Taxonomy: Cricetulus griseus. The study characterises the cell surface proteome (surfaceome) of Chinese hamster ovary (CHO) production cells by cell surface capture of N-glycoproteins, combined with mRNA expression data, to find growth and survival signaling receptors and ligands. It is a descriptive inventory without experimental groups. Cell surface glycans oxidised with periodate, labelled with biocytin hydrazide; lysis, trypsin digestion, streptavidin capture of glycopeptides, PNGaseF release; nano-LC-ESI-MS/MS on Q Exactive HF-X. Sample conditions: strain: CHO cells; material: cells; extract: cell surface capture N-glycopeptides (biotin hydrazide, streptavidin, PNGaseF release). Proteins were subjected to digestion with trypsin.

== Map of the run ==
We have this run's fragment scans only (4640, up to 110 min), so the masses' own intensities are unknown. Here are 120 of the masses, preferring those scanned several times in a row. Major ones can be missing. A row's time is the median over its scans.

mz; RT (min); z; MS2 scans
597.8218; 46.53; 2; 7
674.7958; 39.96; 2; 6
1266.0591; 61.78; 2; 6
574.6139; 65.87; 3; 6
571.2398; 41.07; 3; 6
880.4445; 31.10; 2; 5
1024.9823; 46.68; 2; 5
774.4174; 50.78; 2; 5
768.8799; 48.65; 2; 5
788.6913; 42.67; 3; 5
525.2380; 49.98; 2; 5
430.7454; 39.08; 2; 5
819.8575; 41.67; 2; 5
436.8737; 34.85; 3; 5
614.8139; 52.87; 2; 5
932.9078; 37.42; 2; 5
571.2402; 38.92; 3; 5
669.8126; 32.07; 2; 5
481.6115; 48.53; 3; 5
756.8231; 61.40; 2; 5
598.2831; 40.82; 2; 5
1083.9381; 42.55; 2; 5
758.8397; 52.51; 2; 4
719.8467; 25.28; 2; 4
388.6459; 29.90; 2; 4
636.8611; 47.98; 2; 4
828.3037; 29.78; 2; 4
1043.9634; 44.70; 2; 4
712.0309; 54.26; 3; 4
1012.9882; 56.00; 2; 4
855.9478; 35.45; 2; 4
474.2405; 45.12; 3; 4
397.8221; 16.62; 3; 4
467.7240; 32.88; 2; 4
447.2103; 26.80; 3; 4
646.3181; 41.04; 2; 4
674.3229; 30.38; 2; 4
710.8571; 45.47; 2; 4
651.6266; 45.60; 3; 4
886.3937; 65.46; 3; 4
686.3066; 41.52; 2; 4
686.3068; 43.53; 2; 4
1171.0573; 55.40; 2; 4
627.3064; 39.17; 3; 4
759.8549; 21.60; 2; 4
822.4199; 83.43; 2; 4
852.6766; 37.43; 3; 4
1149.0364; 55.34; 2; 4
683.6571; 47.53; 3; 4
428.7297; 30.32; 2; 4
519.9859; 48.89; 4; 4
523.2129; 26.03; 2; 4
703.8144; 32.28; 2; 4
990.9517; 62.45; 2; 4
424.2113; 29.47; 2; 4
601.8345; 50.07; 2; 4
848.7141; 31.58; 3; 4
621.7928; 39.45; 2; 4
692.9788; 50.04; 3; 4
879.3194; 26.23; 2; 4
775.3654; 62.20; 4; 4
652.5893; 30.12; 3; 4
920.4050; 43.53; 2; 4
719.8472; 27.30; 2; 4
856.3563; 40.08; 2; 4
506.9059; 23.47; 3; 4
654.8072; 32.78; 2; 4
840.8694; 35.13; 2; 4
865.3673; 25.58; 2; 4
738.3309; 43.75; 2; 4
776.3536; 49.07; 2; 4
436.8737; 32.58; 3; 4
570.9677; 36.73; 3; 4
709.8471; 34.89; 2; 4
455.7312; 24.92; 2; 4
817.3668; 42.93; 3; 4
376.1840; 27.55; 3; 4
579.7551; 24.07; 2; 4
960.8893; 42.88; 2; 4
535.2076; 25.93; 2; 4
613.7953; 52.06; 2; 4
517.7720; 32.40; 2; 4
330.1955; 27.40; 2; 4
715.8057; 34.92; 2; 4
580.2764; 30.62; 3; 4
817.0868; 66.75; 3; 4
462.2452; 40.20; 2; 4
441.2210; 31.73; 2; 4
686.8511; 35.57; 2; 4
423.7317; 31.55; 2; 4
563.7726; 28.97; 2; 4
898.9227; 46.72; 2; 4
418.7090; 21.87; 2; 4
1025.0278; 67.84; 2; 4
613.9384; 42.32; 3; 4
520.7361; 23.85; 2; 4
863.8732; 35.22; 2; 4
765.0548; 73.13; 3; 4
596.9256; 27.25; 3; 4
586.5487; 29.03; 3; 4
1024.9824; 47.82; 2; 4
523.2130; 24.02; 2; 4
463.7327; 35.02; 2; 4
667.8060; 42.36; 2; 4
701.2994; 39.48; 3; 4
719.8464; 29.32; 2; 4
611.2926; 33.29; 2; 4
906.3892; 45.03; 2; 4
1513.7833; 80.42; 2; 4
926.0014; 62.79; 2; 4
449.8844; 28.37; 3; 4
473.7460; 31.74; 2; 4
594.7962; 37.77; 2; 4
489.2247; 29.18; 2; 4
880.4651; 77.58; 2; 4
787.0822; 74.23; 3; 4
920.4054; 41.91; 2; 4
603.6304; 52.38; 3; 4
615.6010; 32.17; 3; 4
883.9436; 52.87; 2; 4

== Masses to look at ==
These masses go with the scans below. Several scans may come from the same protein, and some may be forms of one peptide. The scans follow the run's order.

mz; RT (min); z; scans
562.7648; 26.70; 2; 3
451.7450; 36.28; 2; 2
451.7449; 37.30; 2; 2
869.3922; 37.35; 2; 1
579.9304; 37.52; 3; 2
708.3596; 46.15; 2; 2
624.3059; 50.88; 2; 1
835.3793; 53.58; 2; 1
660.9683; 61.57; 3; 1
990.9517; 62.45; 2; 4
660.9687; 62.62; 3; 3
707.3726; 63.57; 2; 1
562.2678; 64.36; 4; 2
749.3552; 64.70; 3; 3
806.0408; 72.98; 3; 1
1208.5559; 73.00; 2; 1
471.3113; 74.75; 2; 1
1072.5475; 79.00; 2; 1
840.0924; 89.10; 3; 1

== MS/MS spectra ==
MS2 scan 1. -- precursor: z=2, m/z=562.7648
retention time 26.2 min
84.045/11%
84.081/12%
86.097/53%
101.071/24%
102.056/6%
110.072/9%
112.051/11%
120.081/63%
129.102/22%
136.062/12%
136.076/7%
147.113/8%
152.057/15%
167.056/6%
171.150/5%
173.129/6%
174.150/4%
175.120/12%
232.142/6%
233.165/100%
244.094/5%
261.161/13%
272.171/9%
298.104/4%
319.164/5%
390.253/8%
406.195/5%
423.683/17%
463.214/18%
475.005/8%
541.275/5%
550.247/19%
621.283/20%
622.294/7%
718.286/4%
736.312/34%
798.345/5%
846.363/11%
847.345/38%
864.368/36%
Sequence: FIQN(+0.98)ASGSGDK, probability 99%
Protein: Lactadherin isoform X5 (Mfge8, A0A9J7JJT4)
Annotation:
mz,ion
147.113,y(1)
319.164,y(3)
406.195,y(4)
463.214,y(5)
550.247,y(6)
621.283,y(7)
736.312,y(8)
864.368,y(9)
261.161,b(2)
129.102,y(1)-H2O
847.345,y(9)-NH3
423.683,y(9)-H2O++
846.363,b(9)-NH3
233.165,a(2)
244.094,internal-QN(+0.98)
84.045,imm Q-NH3
84.081,imm K-NH3
86.097,imm L/I
101.071,imm Q
120.081,imm F

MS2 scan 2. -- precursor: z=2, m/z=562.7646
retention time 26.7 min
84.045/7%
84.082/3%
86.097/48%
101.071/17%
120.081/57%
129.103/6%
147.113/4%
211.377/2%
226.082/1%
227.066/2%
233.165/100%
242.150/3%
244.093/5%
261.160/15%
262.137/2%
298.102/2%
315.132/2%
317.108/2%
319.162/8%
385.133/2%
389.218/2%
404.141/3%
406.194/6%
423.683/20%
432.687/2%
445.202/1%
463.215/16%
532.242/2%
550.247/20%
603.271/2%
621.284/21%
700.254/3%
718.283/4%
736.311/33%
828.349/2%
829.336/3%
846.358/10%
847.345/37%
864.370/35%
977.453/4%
Same precursor as scan 1. Recurring here: scan 1's y(1), y(3), y(4), y(5), y(6), y(7), y(8) and y(9).
Sequence: FIQN(+0.98)ASGSGDK, probability 99%
Protein: Lactadherin isoform X5 (Mfge8, A0A9J7JJT4)
Annotation:
mz,ion
147.113,y(1)
262.137,y(2)
319.162,y(3)
406.194,y(4)
463.215,y(5)
550.247,y(6)
621.284,y(7)
736.311,y(8)
864.370,y(9)
432.687,y(9)++
977.453,y(10)
261.160,b(2)
389.218,b(3)
129.103,y(1)-H2O
445.202,y(5)-H2O
532.242,y(6)-H2O
603.271,y(7)-H2O
847.345,y(9)-NH3
423.683,y(9)-H2O++
846.358,b(9)-NH3
233.165,a(2)
242.150,internal-IQ
244.093,internal-QN(+0.98)
315.132,internal-QN(+0.98)A
317.108,internal-GSGD
84.045,imm Q-NH3
84.082,imm K-NH3
86.097,imm L/I
101.071,imm Q
120.081,imm F

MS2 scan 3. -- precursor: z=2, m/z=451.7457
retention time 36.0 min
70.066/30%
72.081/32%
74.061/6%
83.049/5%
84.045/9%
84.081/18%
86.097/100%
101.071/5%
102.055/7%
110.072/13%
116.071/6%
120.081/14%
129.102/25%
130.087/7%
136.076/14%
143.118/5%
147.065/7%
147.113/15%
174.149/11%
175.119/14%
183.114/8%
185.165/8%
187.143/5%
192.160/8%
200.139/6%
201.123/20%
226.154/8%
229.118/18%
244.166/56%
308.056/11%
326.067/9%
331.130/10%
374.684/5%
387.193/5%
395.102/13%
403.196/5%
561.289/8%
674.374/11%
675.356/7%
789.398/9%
Sequence: LN(+0.98)LTTDPK, probability 99%
Protein: Golgi apparatus protein 1 (GLG1, Q9Z1E9)
Annotation:
mz,ion
147.113,y(1)
244.166,y(2)
561.289,y(5)
674.374,y(6)
789.398,y(7)
229.118,b(2)
129.102,y(1)-H2O
130.087,y(1)-NH3
226.154,y(2)-H2O
201.123,a(2)
70.066,imm P
74.061,imm T
84.081,imm K-NH3
86.097,imm L/I

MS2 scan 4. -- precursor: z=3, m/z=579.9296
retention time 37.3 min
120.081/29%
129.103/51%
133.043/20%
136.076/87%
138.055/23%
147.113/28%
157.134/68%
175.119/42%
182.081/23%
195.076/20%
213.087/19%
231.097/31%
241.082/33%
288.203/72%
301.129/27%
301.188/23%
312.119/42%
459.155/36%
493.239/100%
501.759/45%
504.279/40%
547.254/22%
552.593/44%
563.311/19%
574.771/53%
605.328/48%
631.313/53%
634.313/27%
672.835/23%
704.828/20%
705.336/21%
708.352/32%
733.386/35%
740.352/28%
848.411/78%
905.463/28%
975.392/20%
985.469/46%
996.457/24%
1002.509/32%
Sequence: EEAM(+15.99)LYHN(+0.98)QTSELR, probability 99%
Protein: Junction plakoglobin (I79_011694, G3HLU9)
Annotation:
mz,ion
175.119,y(1)
288.203,y(2)
504.279,y(4)
605.328,y(5)
733.386,y(6)
848.411,y(7)
985.469,y(8)
493.239,y(8)++
574.771,y(9)++
631.313,y(10)++
704.828,y(11)++
740.352,y(12)++
672.835,y(11)-CH4SO++
708.352,y(12)-CH4SO++
241.082,b(2)-H2O
312.119,b(3)-H2O
459.155,b(4)-H2O
231.097,a(2)
301.129,internal-YH
136.076,imm Y
705.336,y(11)++ 13C

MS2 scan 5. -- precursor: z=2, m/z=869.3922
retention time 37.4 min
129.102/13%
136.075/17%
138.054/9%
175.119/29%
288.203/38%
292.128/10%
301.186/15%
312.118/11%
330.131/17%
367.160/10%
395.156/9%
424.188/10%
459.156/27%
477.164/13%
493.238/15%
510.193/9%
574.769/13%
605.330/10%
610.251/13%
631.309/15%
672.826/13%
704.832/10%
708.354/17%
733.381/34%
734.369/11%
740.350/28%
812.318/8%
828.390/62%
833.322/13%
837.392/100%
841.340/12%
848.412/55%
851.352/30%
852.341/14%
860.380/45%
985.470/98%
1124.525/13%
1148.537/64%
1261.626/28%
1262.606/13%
Same neutral mass as scan 4, at another charge and at about the same time. The peaks in common include scan 4's y(6), y(7), y(8), y(8)++, y(9)++, y(10)++, y(11)++ and y(12)++.
Sequence: EEAM(+15.99)LYHN(+0.98)QTSELR, probability 95%; else EEAM(+15.99)LYHNQ(+0.98)TSELR, probability 5%
Protein: Junction plakoglobin (I79_011694, G3HLU9)
Annotation, assuming the first:
mz,ion
175.119,y(1)
288.203,y(2)
605.330,y(5)
733.381,y(6)
848.412,y(7)
985.470,y(8)
493.238,y(8)++
1148.537,y(9)
574.769,y(9)++
1261.626,y(10)
631.309,y(10)++
704.832,y(11)++
740.350,y(12)++
330.131,b(3)
477.164,b(4)
708.354,y(12)-CH4SO++
312.118,b(3)-H2O
459.156,b(4)-H2O
837.392,parent-CH4SO++
860.380,parent-H2O++
424.188,internal-M(+15.99)LY
136.075,imm Y

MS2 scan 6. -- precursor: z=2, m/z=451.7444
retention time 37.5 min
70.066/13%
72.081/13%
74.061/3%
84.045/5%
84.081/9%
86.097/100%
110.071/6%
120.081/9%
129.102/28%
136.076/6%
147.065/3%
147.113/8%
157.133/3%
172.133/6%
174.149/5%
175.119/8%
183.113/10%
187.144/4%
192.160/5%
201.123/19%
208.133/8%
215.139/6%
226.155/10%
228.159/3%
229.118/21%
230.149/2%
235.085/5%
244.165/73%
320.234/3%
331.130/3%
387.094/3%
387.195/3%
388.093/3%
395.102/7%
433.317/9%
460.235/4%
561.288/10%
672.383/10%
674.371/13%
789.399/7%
The same precursor as scan 3, but 2 min later. The peaks in common include that scan's b(2), y(1), y(2), y(5), y(6) and y(7).
Sequence: LN(+0.98)LTTDPK, probability 99%
Protein: Golgi apparatus protein 1 (GLG1, Q9Z1E9)
Annotation:
mz,ion
147.113,y(1)
244.165,y(2)
460.235,y(4)
561.288,y(5)
674.371,y(6)
789.399,y(7)
229.118,b(2)
129.102,y(1)-H2O
226.155,y(2)-H2O
201.123,a(2)
187.144,internal-LT-CO
215.139,internal-LT
70.066,imm P
74.061,imm T
84.081,imm K-NH3
86.097,imm L/I

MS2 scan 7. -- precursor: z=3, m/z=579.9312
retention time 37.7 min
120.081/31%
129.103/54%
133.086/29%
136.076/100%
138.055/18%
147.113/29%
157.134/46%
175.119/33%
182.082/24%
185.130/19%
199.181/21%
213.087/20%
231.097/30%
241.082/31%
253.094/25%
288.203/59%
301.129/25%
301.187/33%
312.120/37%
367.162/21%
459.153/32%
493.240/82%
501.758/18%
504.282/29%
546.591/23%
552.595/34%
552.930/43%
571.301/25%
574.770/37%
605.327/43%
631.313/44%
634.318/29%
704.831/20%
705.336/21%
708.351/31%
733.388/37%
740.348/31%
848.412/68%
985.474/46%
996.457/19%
The same neutral mass as scan 5, in a different charge state and at about the same time. Shared peaks include that scan's y(6), y(7), y(8), y(8)++, y(9)++, y(10)++, y(11)++ and y(12)++.
Sequence: EEAM(+15.99)LYHN(+0.98)QTSELR, probability 99%
Protein: Junction plakoglobin (I79_011694, G3HLU9)
Annotation:
mz,ion
175.119,y(1)
288.203,y(2)
504.282,y(4)
605.327,y(5)
733.388,y(6)
848.412,y(7)
985.474,y(8)
493.240,y(8)++
574.770,y(9)++
631.313,y(10)++
704.831,y(11)++
740.348,y(12)++
708.351,y(12)-CH4SO++
241.082,b(2)-H2O
312.120,b(3)-H2O
459.153,b(4)-H2O
231.097,a(2)
253.094,internal-HN(+0.98)
301.129,internal-YH
136.076,imm Y
705.336,y(11)++ 13C

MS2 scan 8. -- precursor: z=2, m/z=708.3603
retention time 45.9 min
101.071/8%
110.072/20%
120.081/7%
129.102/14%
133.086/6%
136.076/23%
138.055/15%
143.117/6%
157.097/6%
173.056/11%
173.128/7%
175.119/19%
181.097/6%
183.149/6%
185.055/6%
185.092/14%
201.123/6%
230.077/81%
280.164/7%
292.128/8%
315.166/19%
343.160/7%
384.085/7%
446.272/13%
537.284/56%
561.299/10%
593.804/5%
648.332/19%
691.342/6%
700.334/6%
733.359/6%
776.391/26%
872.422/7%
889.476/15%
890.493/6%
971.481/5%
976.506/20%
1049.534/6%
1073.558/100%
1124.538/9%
Sequence: DGGLPSLQSN(+0.98)ATVR, probability 99%
Protein: Protocadherin-19 (Pcdh19, A0A9J7GKG2)
Annotation:
mz,ion
175.119,y(1)
446.272,y(4)
561.299,y(5)
648.332,y(6)
776.391,y(7)
889.476,y(8)
976.506,y(9)
1073.558,y(10)
537.284,y(10)++
173.056,b(2)
230.077,b(3)
343.160,b(4)
315.166,a(4)
157.097,internal-PS-CO
173.128,internal-SL-CO
185.092,internal-PS
201.123,internal-SL
101.071,imm Q

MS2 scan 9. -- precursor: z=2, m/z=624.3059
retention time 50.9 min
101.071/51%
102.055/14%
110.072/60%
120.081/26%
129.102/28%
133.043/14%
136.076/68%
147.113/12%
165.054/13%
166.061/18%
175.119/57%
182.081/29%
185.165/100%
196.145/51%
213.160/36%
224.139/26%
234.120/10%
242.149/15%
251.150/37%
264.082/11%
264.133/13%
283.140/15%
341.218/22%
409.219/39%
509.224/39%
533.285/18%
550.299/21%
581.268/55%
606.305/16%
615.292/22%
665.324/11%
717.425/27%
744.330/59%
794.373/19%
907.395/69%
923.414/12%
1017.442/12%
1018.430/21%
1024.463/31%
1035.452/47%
Sequence: VIQYYGN(+0.98)FSR, probability 98%
Protein: V-set and transmembrane domain-containing protein 4 (Vstm4, A0A8C2LEX0)
Annotation:
mz,ion
175.119,y(1)
409.219,y(3)
581.268,y(5)
744.330,y(6)
907.395,y(7)
1035.452,y(8)
213.160,b(2)
341.218,b(3)
1017.442,y(8)-H2O
1018.430,y(8)-NH3
509.224,y(8)-H2O++
185.165,a(2)
242.149,internal-IQ
101.071,imm Q
120.081,imm F
136.076,imm Y

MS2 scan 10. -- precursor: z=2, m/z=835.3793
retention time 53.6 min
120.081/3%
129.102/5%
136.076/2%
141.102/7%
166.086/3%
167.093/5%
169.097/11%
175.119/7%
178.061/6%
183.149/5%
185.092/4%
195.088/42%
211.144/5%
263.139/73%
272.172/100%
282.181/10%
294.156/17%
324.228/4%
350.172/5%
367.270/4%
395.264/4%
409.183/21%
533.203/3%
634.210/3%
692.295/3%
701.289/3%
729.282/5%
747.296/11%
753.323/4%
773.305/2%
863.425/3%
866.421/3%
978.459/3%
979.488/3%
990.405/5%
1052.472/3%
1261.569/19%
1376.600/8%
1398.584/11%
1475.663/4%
Sequence: GHVDPAN(+0.98)DTFDIDPR, probability 95%
Protein: Mucolipin-1 (H671_4g12738, A0A061I3P6)
Annotation:
mz,ion
175.119,y(1)
272.172,y(2)
863.425,y(7)
978.459,y(8)
1261.569,y(11)
1376.600,y(12)
1475.663,y(13)
195.088,b(2)
294.156,b(3)
409.183,b(4)
692.295,b(7)
1398.584,b(13)
167.093,a(2)
141.102,internal-PA-CO
169.097,internal-PA
120.081,imm F

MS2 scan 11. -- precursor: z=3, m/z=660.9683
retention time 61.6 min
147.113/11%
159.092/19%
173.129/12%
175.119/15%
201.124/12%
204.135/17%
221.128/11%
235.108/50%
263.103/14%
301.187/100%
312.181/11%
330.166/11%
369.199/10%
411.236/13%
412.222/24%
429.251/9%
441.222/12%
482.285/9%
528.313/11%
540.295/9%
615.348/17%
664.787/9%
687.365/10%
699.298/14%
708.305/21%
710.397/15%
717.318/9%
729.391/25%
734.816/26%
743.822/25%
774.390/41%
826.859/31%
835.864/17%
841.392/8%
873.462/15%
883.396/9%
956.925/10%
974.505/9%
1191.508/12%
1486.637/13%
Sequence: AN(+0.98)ITFN(+0.98)DNDTVSFVEHR, probability 50%; else AN(+0.98)ITFNDN(+0.98)DTVSFVEHR, probability 45%
Protein: Scavenger receptor class B member 1 (SCARB1, Q60417)
Annotation, assuming the first:
mz,ion
175.119,y(1)
312.181,y(2)
441.222,y(3)
540.295,y(4)
687.365,y(5)
774.390,y(6)
873.462,y(7)
974.505,y(8)
717.318,y(12)++
841.392,y(14)++
708.305,y(12)-H2O++
330.166,internal-N(+0.98)IT

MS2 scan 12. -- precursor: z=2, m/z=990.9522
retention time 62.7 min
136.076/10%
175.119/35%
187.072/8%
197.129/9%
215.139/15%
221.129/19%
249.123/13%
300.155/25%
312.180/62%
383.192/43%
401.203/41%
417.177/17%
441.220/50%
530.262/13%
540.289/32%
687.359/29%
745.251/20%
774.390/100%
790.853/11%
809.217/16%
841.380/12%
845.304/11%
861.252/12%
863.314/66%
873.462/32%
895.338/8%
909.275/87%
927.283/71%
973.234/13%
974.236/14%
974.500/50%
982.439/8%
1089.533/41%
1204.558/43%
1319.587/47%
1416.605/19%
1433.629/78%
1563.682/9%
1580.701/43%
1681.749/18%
Sequence: AN(+0.98)ITFNDN(+0.98)DTVSFVEHR, probability 98%
Protein: Scavenger receptor class B member 1 (SCARB1, Q60417)
Annotation:
mz,ion
175.119,y(1)
312.180,y(2)
441.220,y(3)
540.289,y(4)
687.359,y(5)
774.390,y(6)
873.462,y(7)
974.500,y(8)
1089.533,y(9)
1204.558,y(10)
1319.587,y(11)
1433.629,y(12)
1580.701,y(13)
790.853,y(13)++
1681.749,y(14)
841.380,y(14)++
187.072,b(2)
300.155,b(3)
401.203,b(4)
1416.605,y(12)-NH3
1563.682,y(13)-NH3
383.192,b(4)-H2O
530.262,b(5)-H2O
982.439,parent-NH3++
197.129,internal-IT-H2O
215.139,internal-IT
221.129,internal-TF-CO
249.123,internal-TF

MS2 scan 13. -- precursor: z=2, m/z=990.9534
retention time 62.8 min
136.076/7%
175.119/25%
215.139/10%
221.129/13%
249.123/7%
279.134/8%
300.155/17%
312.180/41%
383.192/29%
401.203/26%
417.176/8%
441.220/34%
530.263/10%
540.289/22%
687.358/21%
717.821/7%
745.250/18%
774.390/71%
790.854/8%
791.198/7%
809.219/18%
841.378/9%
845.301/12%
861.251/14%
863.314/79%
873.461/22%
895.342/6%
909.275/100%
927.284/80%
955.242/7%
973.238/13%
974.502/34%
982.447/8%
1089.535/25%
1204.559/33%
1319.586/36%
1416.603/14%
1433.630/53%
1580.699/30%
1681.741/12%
Same precursor as scan 12 and at about the same time. Shared peaks include scan 12's y(9), y(10), y(11), y(12), y(13), y(13)++, y(14) and y(14)++.
Sequence: AN(+0.98)ITFNDN(+0.98)DTVSFVEHR, probability 95%
Protein: Scavenger receptor class B member 1 (SCARB1, Q60417)
Annotation:
mz,ion
175.119,y(1)
312.180,y(2)
441.220,y(3)
540.289,y(4)
687.358,y(5)
774.390,y(6)
873.461,y(7)
974.502,y(8)
1089.535,y(9)
1204.559,y(10)
1319.586,y(11)
1433.630,y(12)
1580.699,y(13)
790.854,y(13)++
1681.741,y(14)
841.378,y(14)++
300.155,b(3)
401.203,b(4)
1416.603,y(12)-NH3
383.192,b(4)-H2O
530.263,b(5)-H2O
982.447,parent-NH3++
215.139,internal-IT
221.129,internal-TF-CO
249.123,internal-TF

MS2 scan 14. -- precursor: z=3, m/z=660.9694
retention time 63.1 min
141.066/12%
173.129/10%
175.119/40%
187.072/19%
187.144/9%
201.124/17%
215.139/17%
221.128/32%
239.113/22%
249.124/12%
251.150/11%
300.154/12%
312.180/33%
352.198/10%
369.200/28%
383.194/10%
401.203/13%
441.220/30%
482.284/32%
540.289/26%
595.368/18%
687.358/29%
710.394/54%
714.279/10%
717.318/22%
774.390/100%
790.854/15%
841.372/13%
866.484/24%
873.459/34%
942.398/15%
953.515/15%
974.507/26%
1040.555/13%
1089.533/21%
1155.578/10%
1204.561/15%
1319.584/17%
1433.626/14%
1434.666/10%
The same neutral mass as scan 12, at another charge and at about the same time. Recurring here: that scan's y(7), y(8), y(9), y(10), y(11), y(12), y(13)++ and y(14)++.
Sequence: AN(+0.98)ITFNDN(+0.98)DTVSFVEHR, probability 95%
Protein: Scavenger receptor class B member 1 (SCARB1, Q60417)
Annotation:
mz,ion
175.119,y(1)
312.180,y(2)
441.220,y(3)
540.289,y(4)
687.358,y(5)
774.390,y(6)
873.459,y(7)
974.507,y(8)
1089.533,y(9)
1204.561,y(10)
1319.584,y(11)
1433.626,y(12)
717.318,y(12)++
790.854,y(13)++
841.372,y(14)++
187.072,b(2)
300.154,b(3)
401.203,b(4)
383.194,b(4)-H2O
173.129,internal-TV-CO
187.144,internal-IT-CO
201.124,internal-TV
215.139,internal-IT
221.128,internal-TF-CO
249.124,internal-TF

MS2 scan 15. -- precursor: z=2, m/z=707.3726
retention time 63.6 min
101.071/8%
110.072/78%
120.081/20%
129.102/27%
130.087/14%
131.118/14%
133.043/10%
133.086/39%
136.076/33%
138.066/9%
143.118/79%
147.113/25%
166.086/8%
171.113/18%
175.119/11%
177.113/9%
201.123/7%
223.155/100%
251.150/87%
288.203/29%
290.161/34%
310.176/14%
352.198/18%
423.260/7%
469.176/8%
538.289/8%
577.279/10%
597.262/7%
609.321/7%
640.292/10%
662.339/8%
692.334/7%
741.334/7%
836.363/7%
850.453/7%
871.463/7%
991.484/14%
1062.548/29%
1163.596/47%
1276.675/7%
Sequence: HITPDQLADLYK, probability 99%
Protein: phosphopyruvate hydratase (LOC113830659, A0A9J7JD91)
Annotation:
mz,ion
147.113,y(1)
310.176,y(2)
423.260,y(3)
538.289,y(4)
609.321,y(5)
1062.548,y(9)
1163.596,y(10)
1276.675,y(11)
251.150,b(2)
352.198,b(3)
692.334,b(6)
991.484,b(9)
129.102,y(1)-H2O
130.087,y(1)-NH3
223.155,a(2)
640.292,internal-PDQLAD
101.071,imm Q
110.072,imm H
136.076,imm Y

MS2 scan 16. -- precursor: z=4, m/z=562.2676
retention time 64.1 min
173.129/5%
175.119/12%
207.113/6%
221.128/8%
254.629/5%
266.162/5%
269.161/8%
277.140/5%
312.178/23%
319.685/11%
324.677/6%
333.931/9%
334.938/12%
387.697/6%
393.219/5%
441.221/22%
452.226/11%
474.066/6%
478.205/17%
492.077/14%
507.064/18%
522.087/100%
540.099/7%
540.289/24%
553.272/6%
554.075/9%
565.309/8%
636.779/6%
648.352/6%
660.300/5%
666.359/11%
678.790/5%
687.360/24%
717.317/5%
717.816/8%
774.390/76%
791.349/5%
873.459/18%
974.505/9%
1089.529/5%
Relative to scan 13, this peptide measures about 265.15 Da heavier. Shared peaks include that scan's y(2), y(3), y(4), y(5), y(6), y(7), y(8) and y(9). Moved by the same mass: scan 13's b(3) to 565.309 (b(5) here), b(4) to 666.359 (b(6) here).
Sequence: HKAN(+0.98)ITFNDN(+0.98)DTVSFVEHR, probability 85%; else HKAN(+0.98)ITFN(+0.98)DNDTVSFVEHR, probability 10%
Protein: Scavenger receptor class B member 1 (SCARB1, Q60417)
Annotation, assuming the first:
mz,ion
175.119,y(1)
312.178,y(2)
441.221,y(3)
540.289,y(4)
687.360,y(5)
774.390,y(6)
387.697,y(6)++
873.459,y(7)
974.505,y(8)
1089.529,y(9)
660.300,y(11)++
717.317,y(12)++
266.162,b(2)
452.226,b(4)
565.309,b(5)
666.359,b(6)
636.779,b(11)++
648.352,b(6)-H2O
324.677,b(6)-H2O++
678.790,b(12)-NH3++
717.816,y(12)++ 13C

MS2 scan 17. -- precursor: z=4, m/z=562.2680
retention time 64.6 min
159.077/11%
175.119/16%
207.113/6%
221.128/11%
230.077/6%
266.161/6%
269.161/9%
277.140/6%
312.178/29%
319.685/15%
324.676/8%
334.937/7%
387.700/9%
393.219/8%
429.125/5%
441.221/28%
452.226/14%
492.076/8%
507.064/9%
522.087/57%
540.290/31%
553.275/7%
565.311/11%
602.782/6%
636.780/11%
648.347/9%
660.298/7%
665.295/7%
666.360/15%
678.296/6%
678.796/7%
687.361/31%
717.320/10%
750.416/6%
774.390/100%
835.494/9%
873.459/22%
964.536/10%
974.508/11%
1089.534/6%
The same precursor as scan 16. Recurring here: scan 16's y(5), y(6), y(6)++, y(7), y(8), y(9), y(11)++ and y(12)++.
Sequence: HKAN(+0.98)ITFNDN(+0.98)DTVSFVEHR, probability 95%
Protein: Scavenger receptor class B member 1 (SCARB1, Q60417)
Annotation:
mz,ion
175.119,y(1)
312.178,y(2)
441.221,y(3)
540.290,y(4)
687.361,y(5)
774.390,y(6)
387.700,y(6)++
873.459,y(7)
974.508,y(8)
1089.534,y(9)
602.782,y(10)++
660.298,y(11)++
717.320,y(12)++
266.161,b(2)
452.226,b(4)
565.311,b(5)
666.360,b(6)
636.780,b(11)++
648.347,b(6)-H2O
324.676,b(6)-H2O++
678.296,b(12)-H2O++
678.796,b(12)-NH3++
230.077,internal-ND

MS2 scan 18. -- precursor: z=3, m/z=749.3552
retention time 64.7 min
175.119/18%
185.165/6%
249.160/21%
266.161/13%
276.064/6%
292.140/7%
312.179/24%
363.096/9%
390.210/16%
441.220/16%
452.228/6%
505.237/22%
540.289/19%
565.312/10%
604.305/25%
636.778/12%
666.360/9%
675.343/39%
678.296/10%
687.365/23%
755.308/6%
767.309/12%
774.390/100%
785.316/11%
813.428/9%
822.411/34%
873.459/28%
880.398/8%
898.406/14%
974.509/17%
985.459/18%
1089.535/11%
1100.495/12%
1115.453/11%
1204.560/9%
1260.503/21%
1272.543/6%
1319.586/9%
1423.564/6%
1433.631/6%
The same neutral mass as scan 17, in a different charge state and at about the same time. The peaks in common include scan 17's y(2), y(3), y(4), y(5), y(6), y(7), y(8) and y(9).
Sequence: HKAN(+0.98)ITFNDN(+0.98)DTVSFVEHR, probability 95%
Protein: Scavenger receptor class B member 1 (SCARB1, Q60417)
Annotation:
mz,ion
175.119,y(1)
312.179,y(2)
441.220,y(3)
540.289,y(4)
687.365,y(5)
774.390,y(6)
873.459,y(7)
974.509,y(8)
1089.535,y(9)
1204.560,y(10)
1319.586,y(11)
1433.631,y(12)
266.161,b(2)
452.228,b(4)
565.312,b(5)
666.360,b(6)
813.428,b(7)
1272.543,b(11)
636.778,b(11)++
678.296,b(12)-H2O++

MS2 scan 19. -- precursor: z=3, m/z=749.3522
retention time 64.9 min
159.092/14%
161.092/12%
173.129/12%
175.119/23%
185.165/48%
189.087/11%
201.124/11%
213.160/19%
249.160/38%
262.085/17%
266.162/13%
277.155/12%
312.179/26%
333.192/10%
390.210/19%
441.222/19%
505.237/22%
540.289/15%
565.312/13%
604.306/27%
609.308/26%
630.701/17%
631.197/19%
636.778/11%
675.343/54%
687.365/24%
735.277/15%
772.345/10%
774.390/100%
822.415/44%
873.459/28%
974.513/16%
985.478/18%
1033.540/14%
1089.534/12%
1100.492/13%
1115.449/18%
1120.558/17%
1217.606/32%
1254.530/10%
Sequence: HKAN(+0.98)ITFNDN(+0.98)DTVSFVEHR, probability 40%; else HKAN(+0.98)ITFN(+0.98)DNDTVSFVEHR, probability 30%; else HKANITFN(+0.98)DN(+0.98)DTVSFVEHR, probability 20%
Protein: Scavenger receptor class B member 1 (SCARB1, Q60417)
Annotation, assuming the first:
mz,ion
175.119,y(1)
312.179,y(2)
441.222,y(3)
540.289,y(4)
687.365,y(5)
774.390,y(6)
873.459,y(7)
974.513,y(8)
1089.534,y(9)
266.162,b(2)
565.312,b(5)
636.778,b(11)++

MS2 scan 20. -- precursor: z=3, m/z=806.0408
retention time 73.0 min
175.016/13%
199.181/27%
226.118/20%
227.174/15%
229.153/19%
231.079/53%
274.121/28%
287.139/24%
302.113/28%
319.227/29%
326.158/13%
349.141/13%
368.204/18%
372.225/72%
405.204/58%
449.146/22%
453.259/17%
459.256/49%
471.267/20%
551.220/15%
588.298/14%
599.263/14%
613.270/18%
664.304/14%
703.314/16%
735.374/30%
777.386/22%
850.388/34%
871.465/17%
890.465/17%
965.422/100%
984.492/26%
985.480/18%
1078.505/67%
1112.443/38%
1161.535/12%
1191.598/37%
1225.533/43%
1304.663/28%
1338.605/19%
Sequence: DWM(+15.99)PNN(+0.98)HSIILIDDFESPQK, probability 50%; else DWM(+15.99)PN(+0.98)NHSIILIDDFESPQK, probability 45%
Protein: GDP-fucose protein O-fucosyltransferase (Fut11, G3GWP2)
Annotation, assuming the first:
mz,ion
372.225,y(3)
459.256,y(4)
588.298,y(5)
735.374,y(6)
850.388,y(7)
965.422,y(8)
1078.505,y(9)
1191.598,y(10)
1304.663,y(11)
984.492,y(17)++
302.113,b(2)
449.146,b(3)
1112.443,b(9)
1225.533,b(10)
613.270,b(10)++
1338.605,b(11)
1161.535,b(10)-CH4SO
274.121,a(2)
199.181,internal-II-CO
226.118,internal-PQ
227.174,internal-II
551.220,internal-PNN(+0.98)HS
664.304,internal-PNN(+0.98)HSI

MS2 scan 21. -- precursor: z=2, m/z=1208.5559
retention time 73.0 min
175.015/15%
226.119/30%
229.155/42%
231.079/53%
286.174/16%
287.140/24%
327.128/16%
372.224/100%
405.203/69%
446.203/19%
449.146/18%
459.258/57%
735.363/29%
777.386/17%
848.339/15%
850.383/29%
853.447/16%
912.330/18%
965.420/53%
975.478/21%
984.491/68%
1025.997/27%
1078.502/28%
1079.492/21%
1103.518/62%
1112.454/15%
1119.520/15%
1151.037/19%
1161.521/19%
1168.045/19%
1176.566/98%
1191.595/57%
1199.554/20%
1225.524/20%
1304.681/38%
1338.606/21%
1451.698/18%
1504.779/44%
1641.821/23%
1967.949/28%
Sequence: DWM(+15.99)PN(+0.98)NHSIILIDDFESPQK, probability 50%; else DWM(+15.99)PNN(+0.98)HSIILIDDFESPQK, probability 45%
Protein: GDP-fucose protein O-fucosyltransferase (Fut11, G3GWP2)
Annotation, assuming the first:
mz,ion
372.224,y(3)
459.258,y(4)
735.363,y(6)
850.383,y(7)
965.420,y(8)
1078.502,y(9)
1191.595,y(10)
1304.681,y(11)
1504.779,y(13)
1641.821,y(14)
1967.949,y(17)
984.491,y(17)++
1151.037,y(19)++
449.146,b(3)
912.330,b(7)
1112.454,b(9)
1225.524,b(10)
1338.606,b(11)
1451.698,b(12)
975.478,y(17)-H2O++
1199.554,parent-H2O++
226.119,internal-PQ
327.128,internal-PN(+0.98)N

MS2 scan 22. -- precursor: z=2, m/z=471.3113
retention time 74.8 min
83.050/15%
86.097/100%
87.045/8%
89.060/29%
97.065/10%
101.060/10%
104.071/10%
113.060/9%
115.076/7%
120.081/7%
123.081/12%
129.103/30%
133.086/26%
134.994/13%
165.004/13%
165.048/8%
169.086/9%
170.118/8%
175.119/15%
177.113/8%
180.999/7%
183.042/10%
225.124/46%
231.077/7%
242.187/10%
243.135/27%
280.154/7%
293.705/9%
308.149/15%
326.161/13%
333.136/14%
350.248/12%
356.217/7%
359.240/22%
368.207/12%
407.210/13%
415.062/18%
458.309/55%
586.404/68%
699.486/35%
Sequence: (+42.01)-SILKVLAR, probability 99%
Protein: phosphopyruvate hydratase (LOC113830659, A0A9J7JD91)
Annotation:
mz,ion
175.119,y(1)
359.240,y(3)
458.309,y(4)
586.404,y(5)
293.705,y(5)++
699.486,y(6)
350.248,y(6)++
243.135,b(2)
356.217,b(3)
225.124,b(2)-H2O
242.187,internal-LK
86.097,imm L/I

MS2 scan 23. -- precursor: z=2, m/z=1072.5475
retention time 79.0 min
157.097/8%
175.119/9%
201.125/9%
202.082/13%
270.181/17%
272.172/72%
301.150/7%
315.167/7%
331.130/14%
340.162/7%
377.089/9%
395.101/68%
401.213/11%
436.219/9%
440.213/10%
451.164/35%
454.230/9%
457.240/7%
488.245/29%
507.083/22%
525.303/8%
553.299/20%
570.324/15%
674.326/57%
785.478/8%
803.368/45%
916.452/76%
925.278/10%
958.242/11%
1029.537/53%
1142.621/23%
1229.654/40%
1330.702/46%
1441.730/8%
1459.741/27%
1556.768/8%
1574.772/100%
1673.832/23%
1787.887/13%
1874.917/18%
Sequence: GVISNVN(+0.98)ETSLILEWSEPR, probability 99%
Protein: Ephrin type-B receptor 3 (Ephb3, A0A8C2QH80)
Annotation:
mz,ion
175.119,y(1)
272.172,y(2)
401.213,y(3)
488.245,y(4)
674.326,y(5)
803.368,y(6)
916.452,y(7)
1029.537,y(8)
1142.621,y(9)
1229.654,y(10)
1330.702,y(11)
1459.741,y(12)
1574.772,y(13)
1673.832,y(14)
1787.887,y(15)
1874.917,y(16)
157.097,b(2)
270.181,b(3)
570.324,b(6)
1441.730,y(12)-H2O
1556.768,y(13)-H2O
454.230,b(5)-NH3
553.299,b(6)-NH3
201.125,internal-IS
202.082,internal-SN
301.150,internal-SNV
315.167,internal-ISN

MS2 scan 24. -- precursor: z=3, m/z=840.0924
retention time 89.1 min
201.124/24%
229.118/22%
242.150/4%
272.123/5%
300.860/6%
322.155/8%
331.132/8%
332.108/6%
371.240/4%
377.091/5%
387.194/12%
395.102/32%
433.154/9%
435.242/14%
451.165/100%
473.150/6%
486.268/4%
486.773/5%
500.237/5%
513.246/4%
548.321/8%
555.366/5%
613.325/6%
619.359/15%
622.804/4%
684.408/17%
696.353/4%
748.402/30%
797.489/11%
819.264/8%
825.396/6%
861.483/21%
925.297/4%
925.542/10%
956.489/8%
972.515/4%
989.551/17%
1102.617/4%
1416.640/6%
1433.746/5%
Sequence: DIVGN(+0.98)LTELESEDIQIEALLM(+15.99)R, probability 95%
Protein: Golgi apparatus protein 1 (GLG1, Q9Z1E9)
Annotation:
mz,ion
322.155,y(2)
435.242,y(3)
548.321,y(4)
619.359,y(5)
748.402,y(6)
861.483,y(7)
989.551,y(8)
1102.617,y(9)
1433.746,y(12)
229.118,b(2)
500.237,b(5)
613.325,b(6)
956.489,b(9)
1416.640,b(13)
371.240,y(3)-CH4SO
684.408,y(6)-CH4SO
797.489,y(7)-CH4SO
925.542,y(8)-CH4SO
972.515,y(8)-NH3
486.268,y(8)-H2O++
696.353,b(7)-H2O
825.396,b(8)-H2O
201.124,a(2)
242.150,internal-IQ
272.123,internal-VGN(+0.98)
332.108,internal-SED
486.773,y(8)-H2O++ 13C

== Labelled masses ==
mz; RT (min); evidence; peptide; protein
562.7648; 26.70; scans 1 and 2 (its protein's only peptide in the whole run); FIQN(+0.98)ASGSGDK; Mfge8 (rests on one peptide)
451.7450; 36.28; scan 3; LN(+0.98)LTTDPK; GLG1
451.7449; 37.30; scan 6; LN(+0.98)LTTDPK; GLG1
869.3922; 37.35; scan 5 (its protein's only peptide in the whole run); EEAM(+15.99)LYHN(+0.98)QTSELR (site uncertain); Junction plakoglobin (G3HLU9) (rests on one peptide)
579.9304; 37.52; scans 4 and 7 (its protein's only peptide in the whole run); EEAM(+15.99)LYHN(+0.98)QTSELR; Junction plakoglobin (G3HLU9) (rests on one peptide)
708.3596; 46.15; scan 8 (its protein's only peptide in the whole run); DGGLPSLQSN(+0.98)ATVR; Pcdh19 (rests on one peptide)
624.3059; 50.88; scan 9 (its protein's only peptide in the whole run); VIQYYGN(+0.98)FSR; Vstm4 (rests on one peptide)
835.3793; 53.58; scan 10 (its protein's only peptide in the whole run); GHVDPAN(+0.98)DTFDIDPR; Mucolipin-1 (A0A061I3P6) (rests on one peptide)
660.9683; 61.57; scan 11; AN(+0.98)ITFN(+0.98)DNDTVSFVEHR (site uncertain); SCARB1
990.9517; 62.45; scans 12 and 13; AN(+0.98)ITFNDN(+0.98)DTVSFVEHR; SCARB1
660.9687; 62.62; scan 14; AN(+0.98)ITFNDN(+0.98)DTVSFVEHR; SCARB1
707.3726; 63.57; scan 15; HITPDQLADLYK; phosphopyruvate hydratase (A0A9J7JD91)
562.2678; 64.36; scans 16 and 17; HKAN(+0.98)ITFNDN(+0.98)DTVSFVEHR; SCARB1
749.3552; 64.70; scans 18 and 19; HKAN(+0.98)ITFNDN(+0.98)DTVSFVEHR; SCARB1
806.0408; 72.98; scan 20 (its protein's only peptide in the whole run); DWM(+15.99)PNN(+0.98)HSIILIDDFESPQK (site uncertain); Fut11 (rests on one peptide)
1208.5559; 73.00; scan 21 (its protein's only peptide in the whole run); DWM(+15.99)PN(+0.98)NHSIILIDDFESPQK (site uncertain); Fut11 (rests on one peptide)
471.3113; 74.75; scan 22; (+42.01)-SILKVLAR; phosphopyruvate hydratase (A0A9J7JD91)
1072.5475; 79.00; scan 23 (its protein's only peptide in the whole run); GVISNVN(+0.98)ETSLILEWSEPR; Ephb3 (rests on one peptide)
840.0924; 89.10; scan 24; DIVGN(+0.98)LTELESEDIQIEALLM(+15.99)R; GLG1

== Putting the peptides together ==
- Scans 3, 6 and 24: 2 peptides of Golgi apparatus protein 1 (GLG1, Q9Z1E9). These scans cover residues 145-152 and 654-675 of its 1160 residues.
- Scans 11, 12, 13, 14, 16, 17, 18 and 19: 2 peptides of Scavenger receptor class B member 1 (SCARB1, Q60417). These scans cover residues 99-117 of its 509 residues.
- Scans 15 and 22: 2 peptides of phosphopyruvate hydratase (LOC113830659, A0A9J7JD91). These scans cover residues 2-9 and 270-281 of its 434 residues.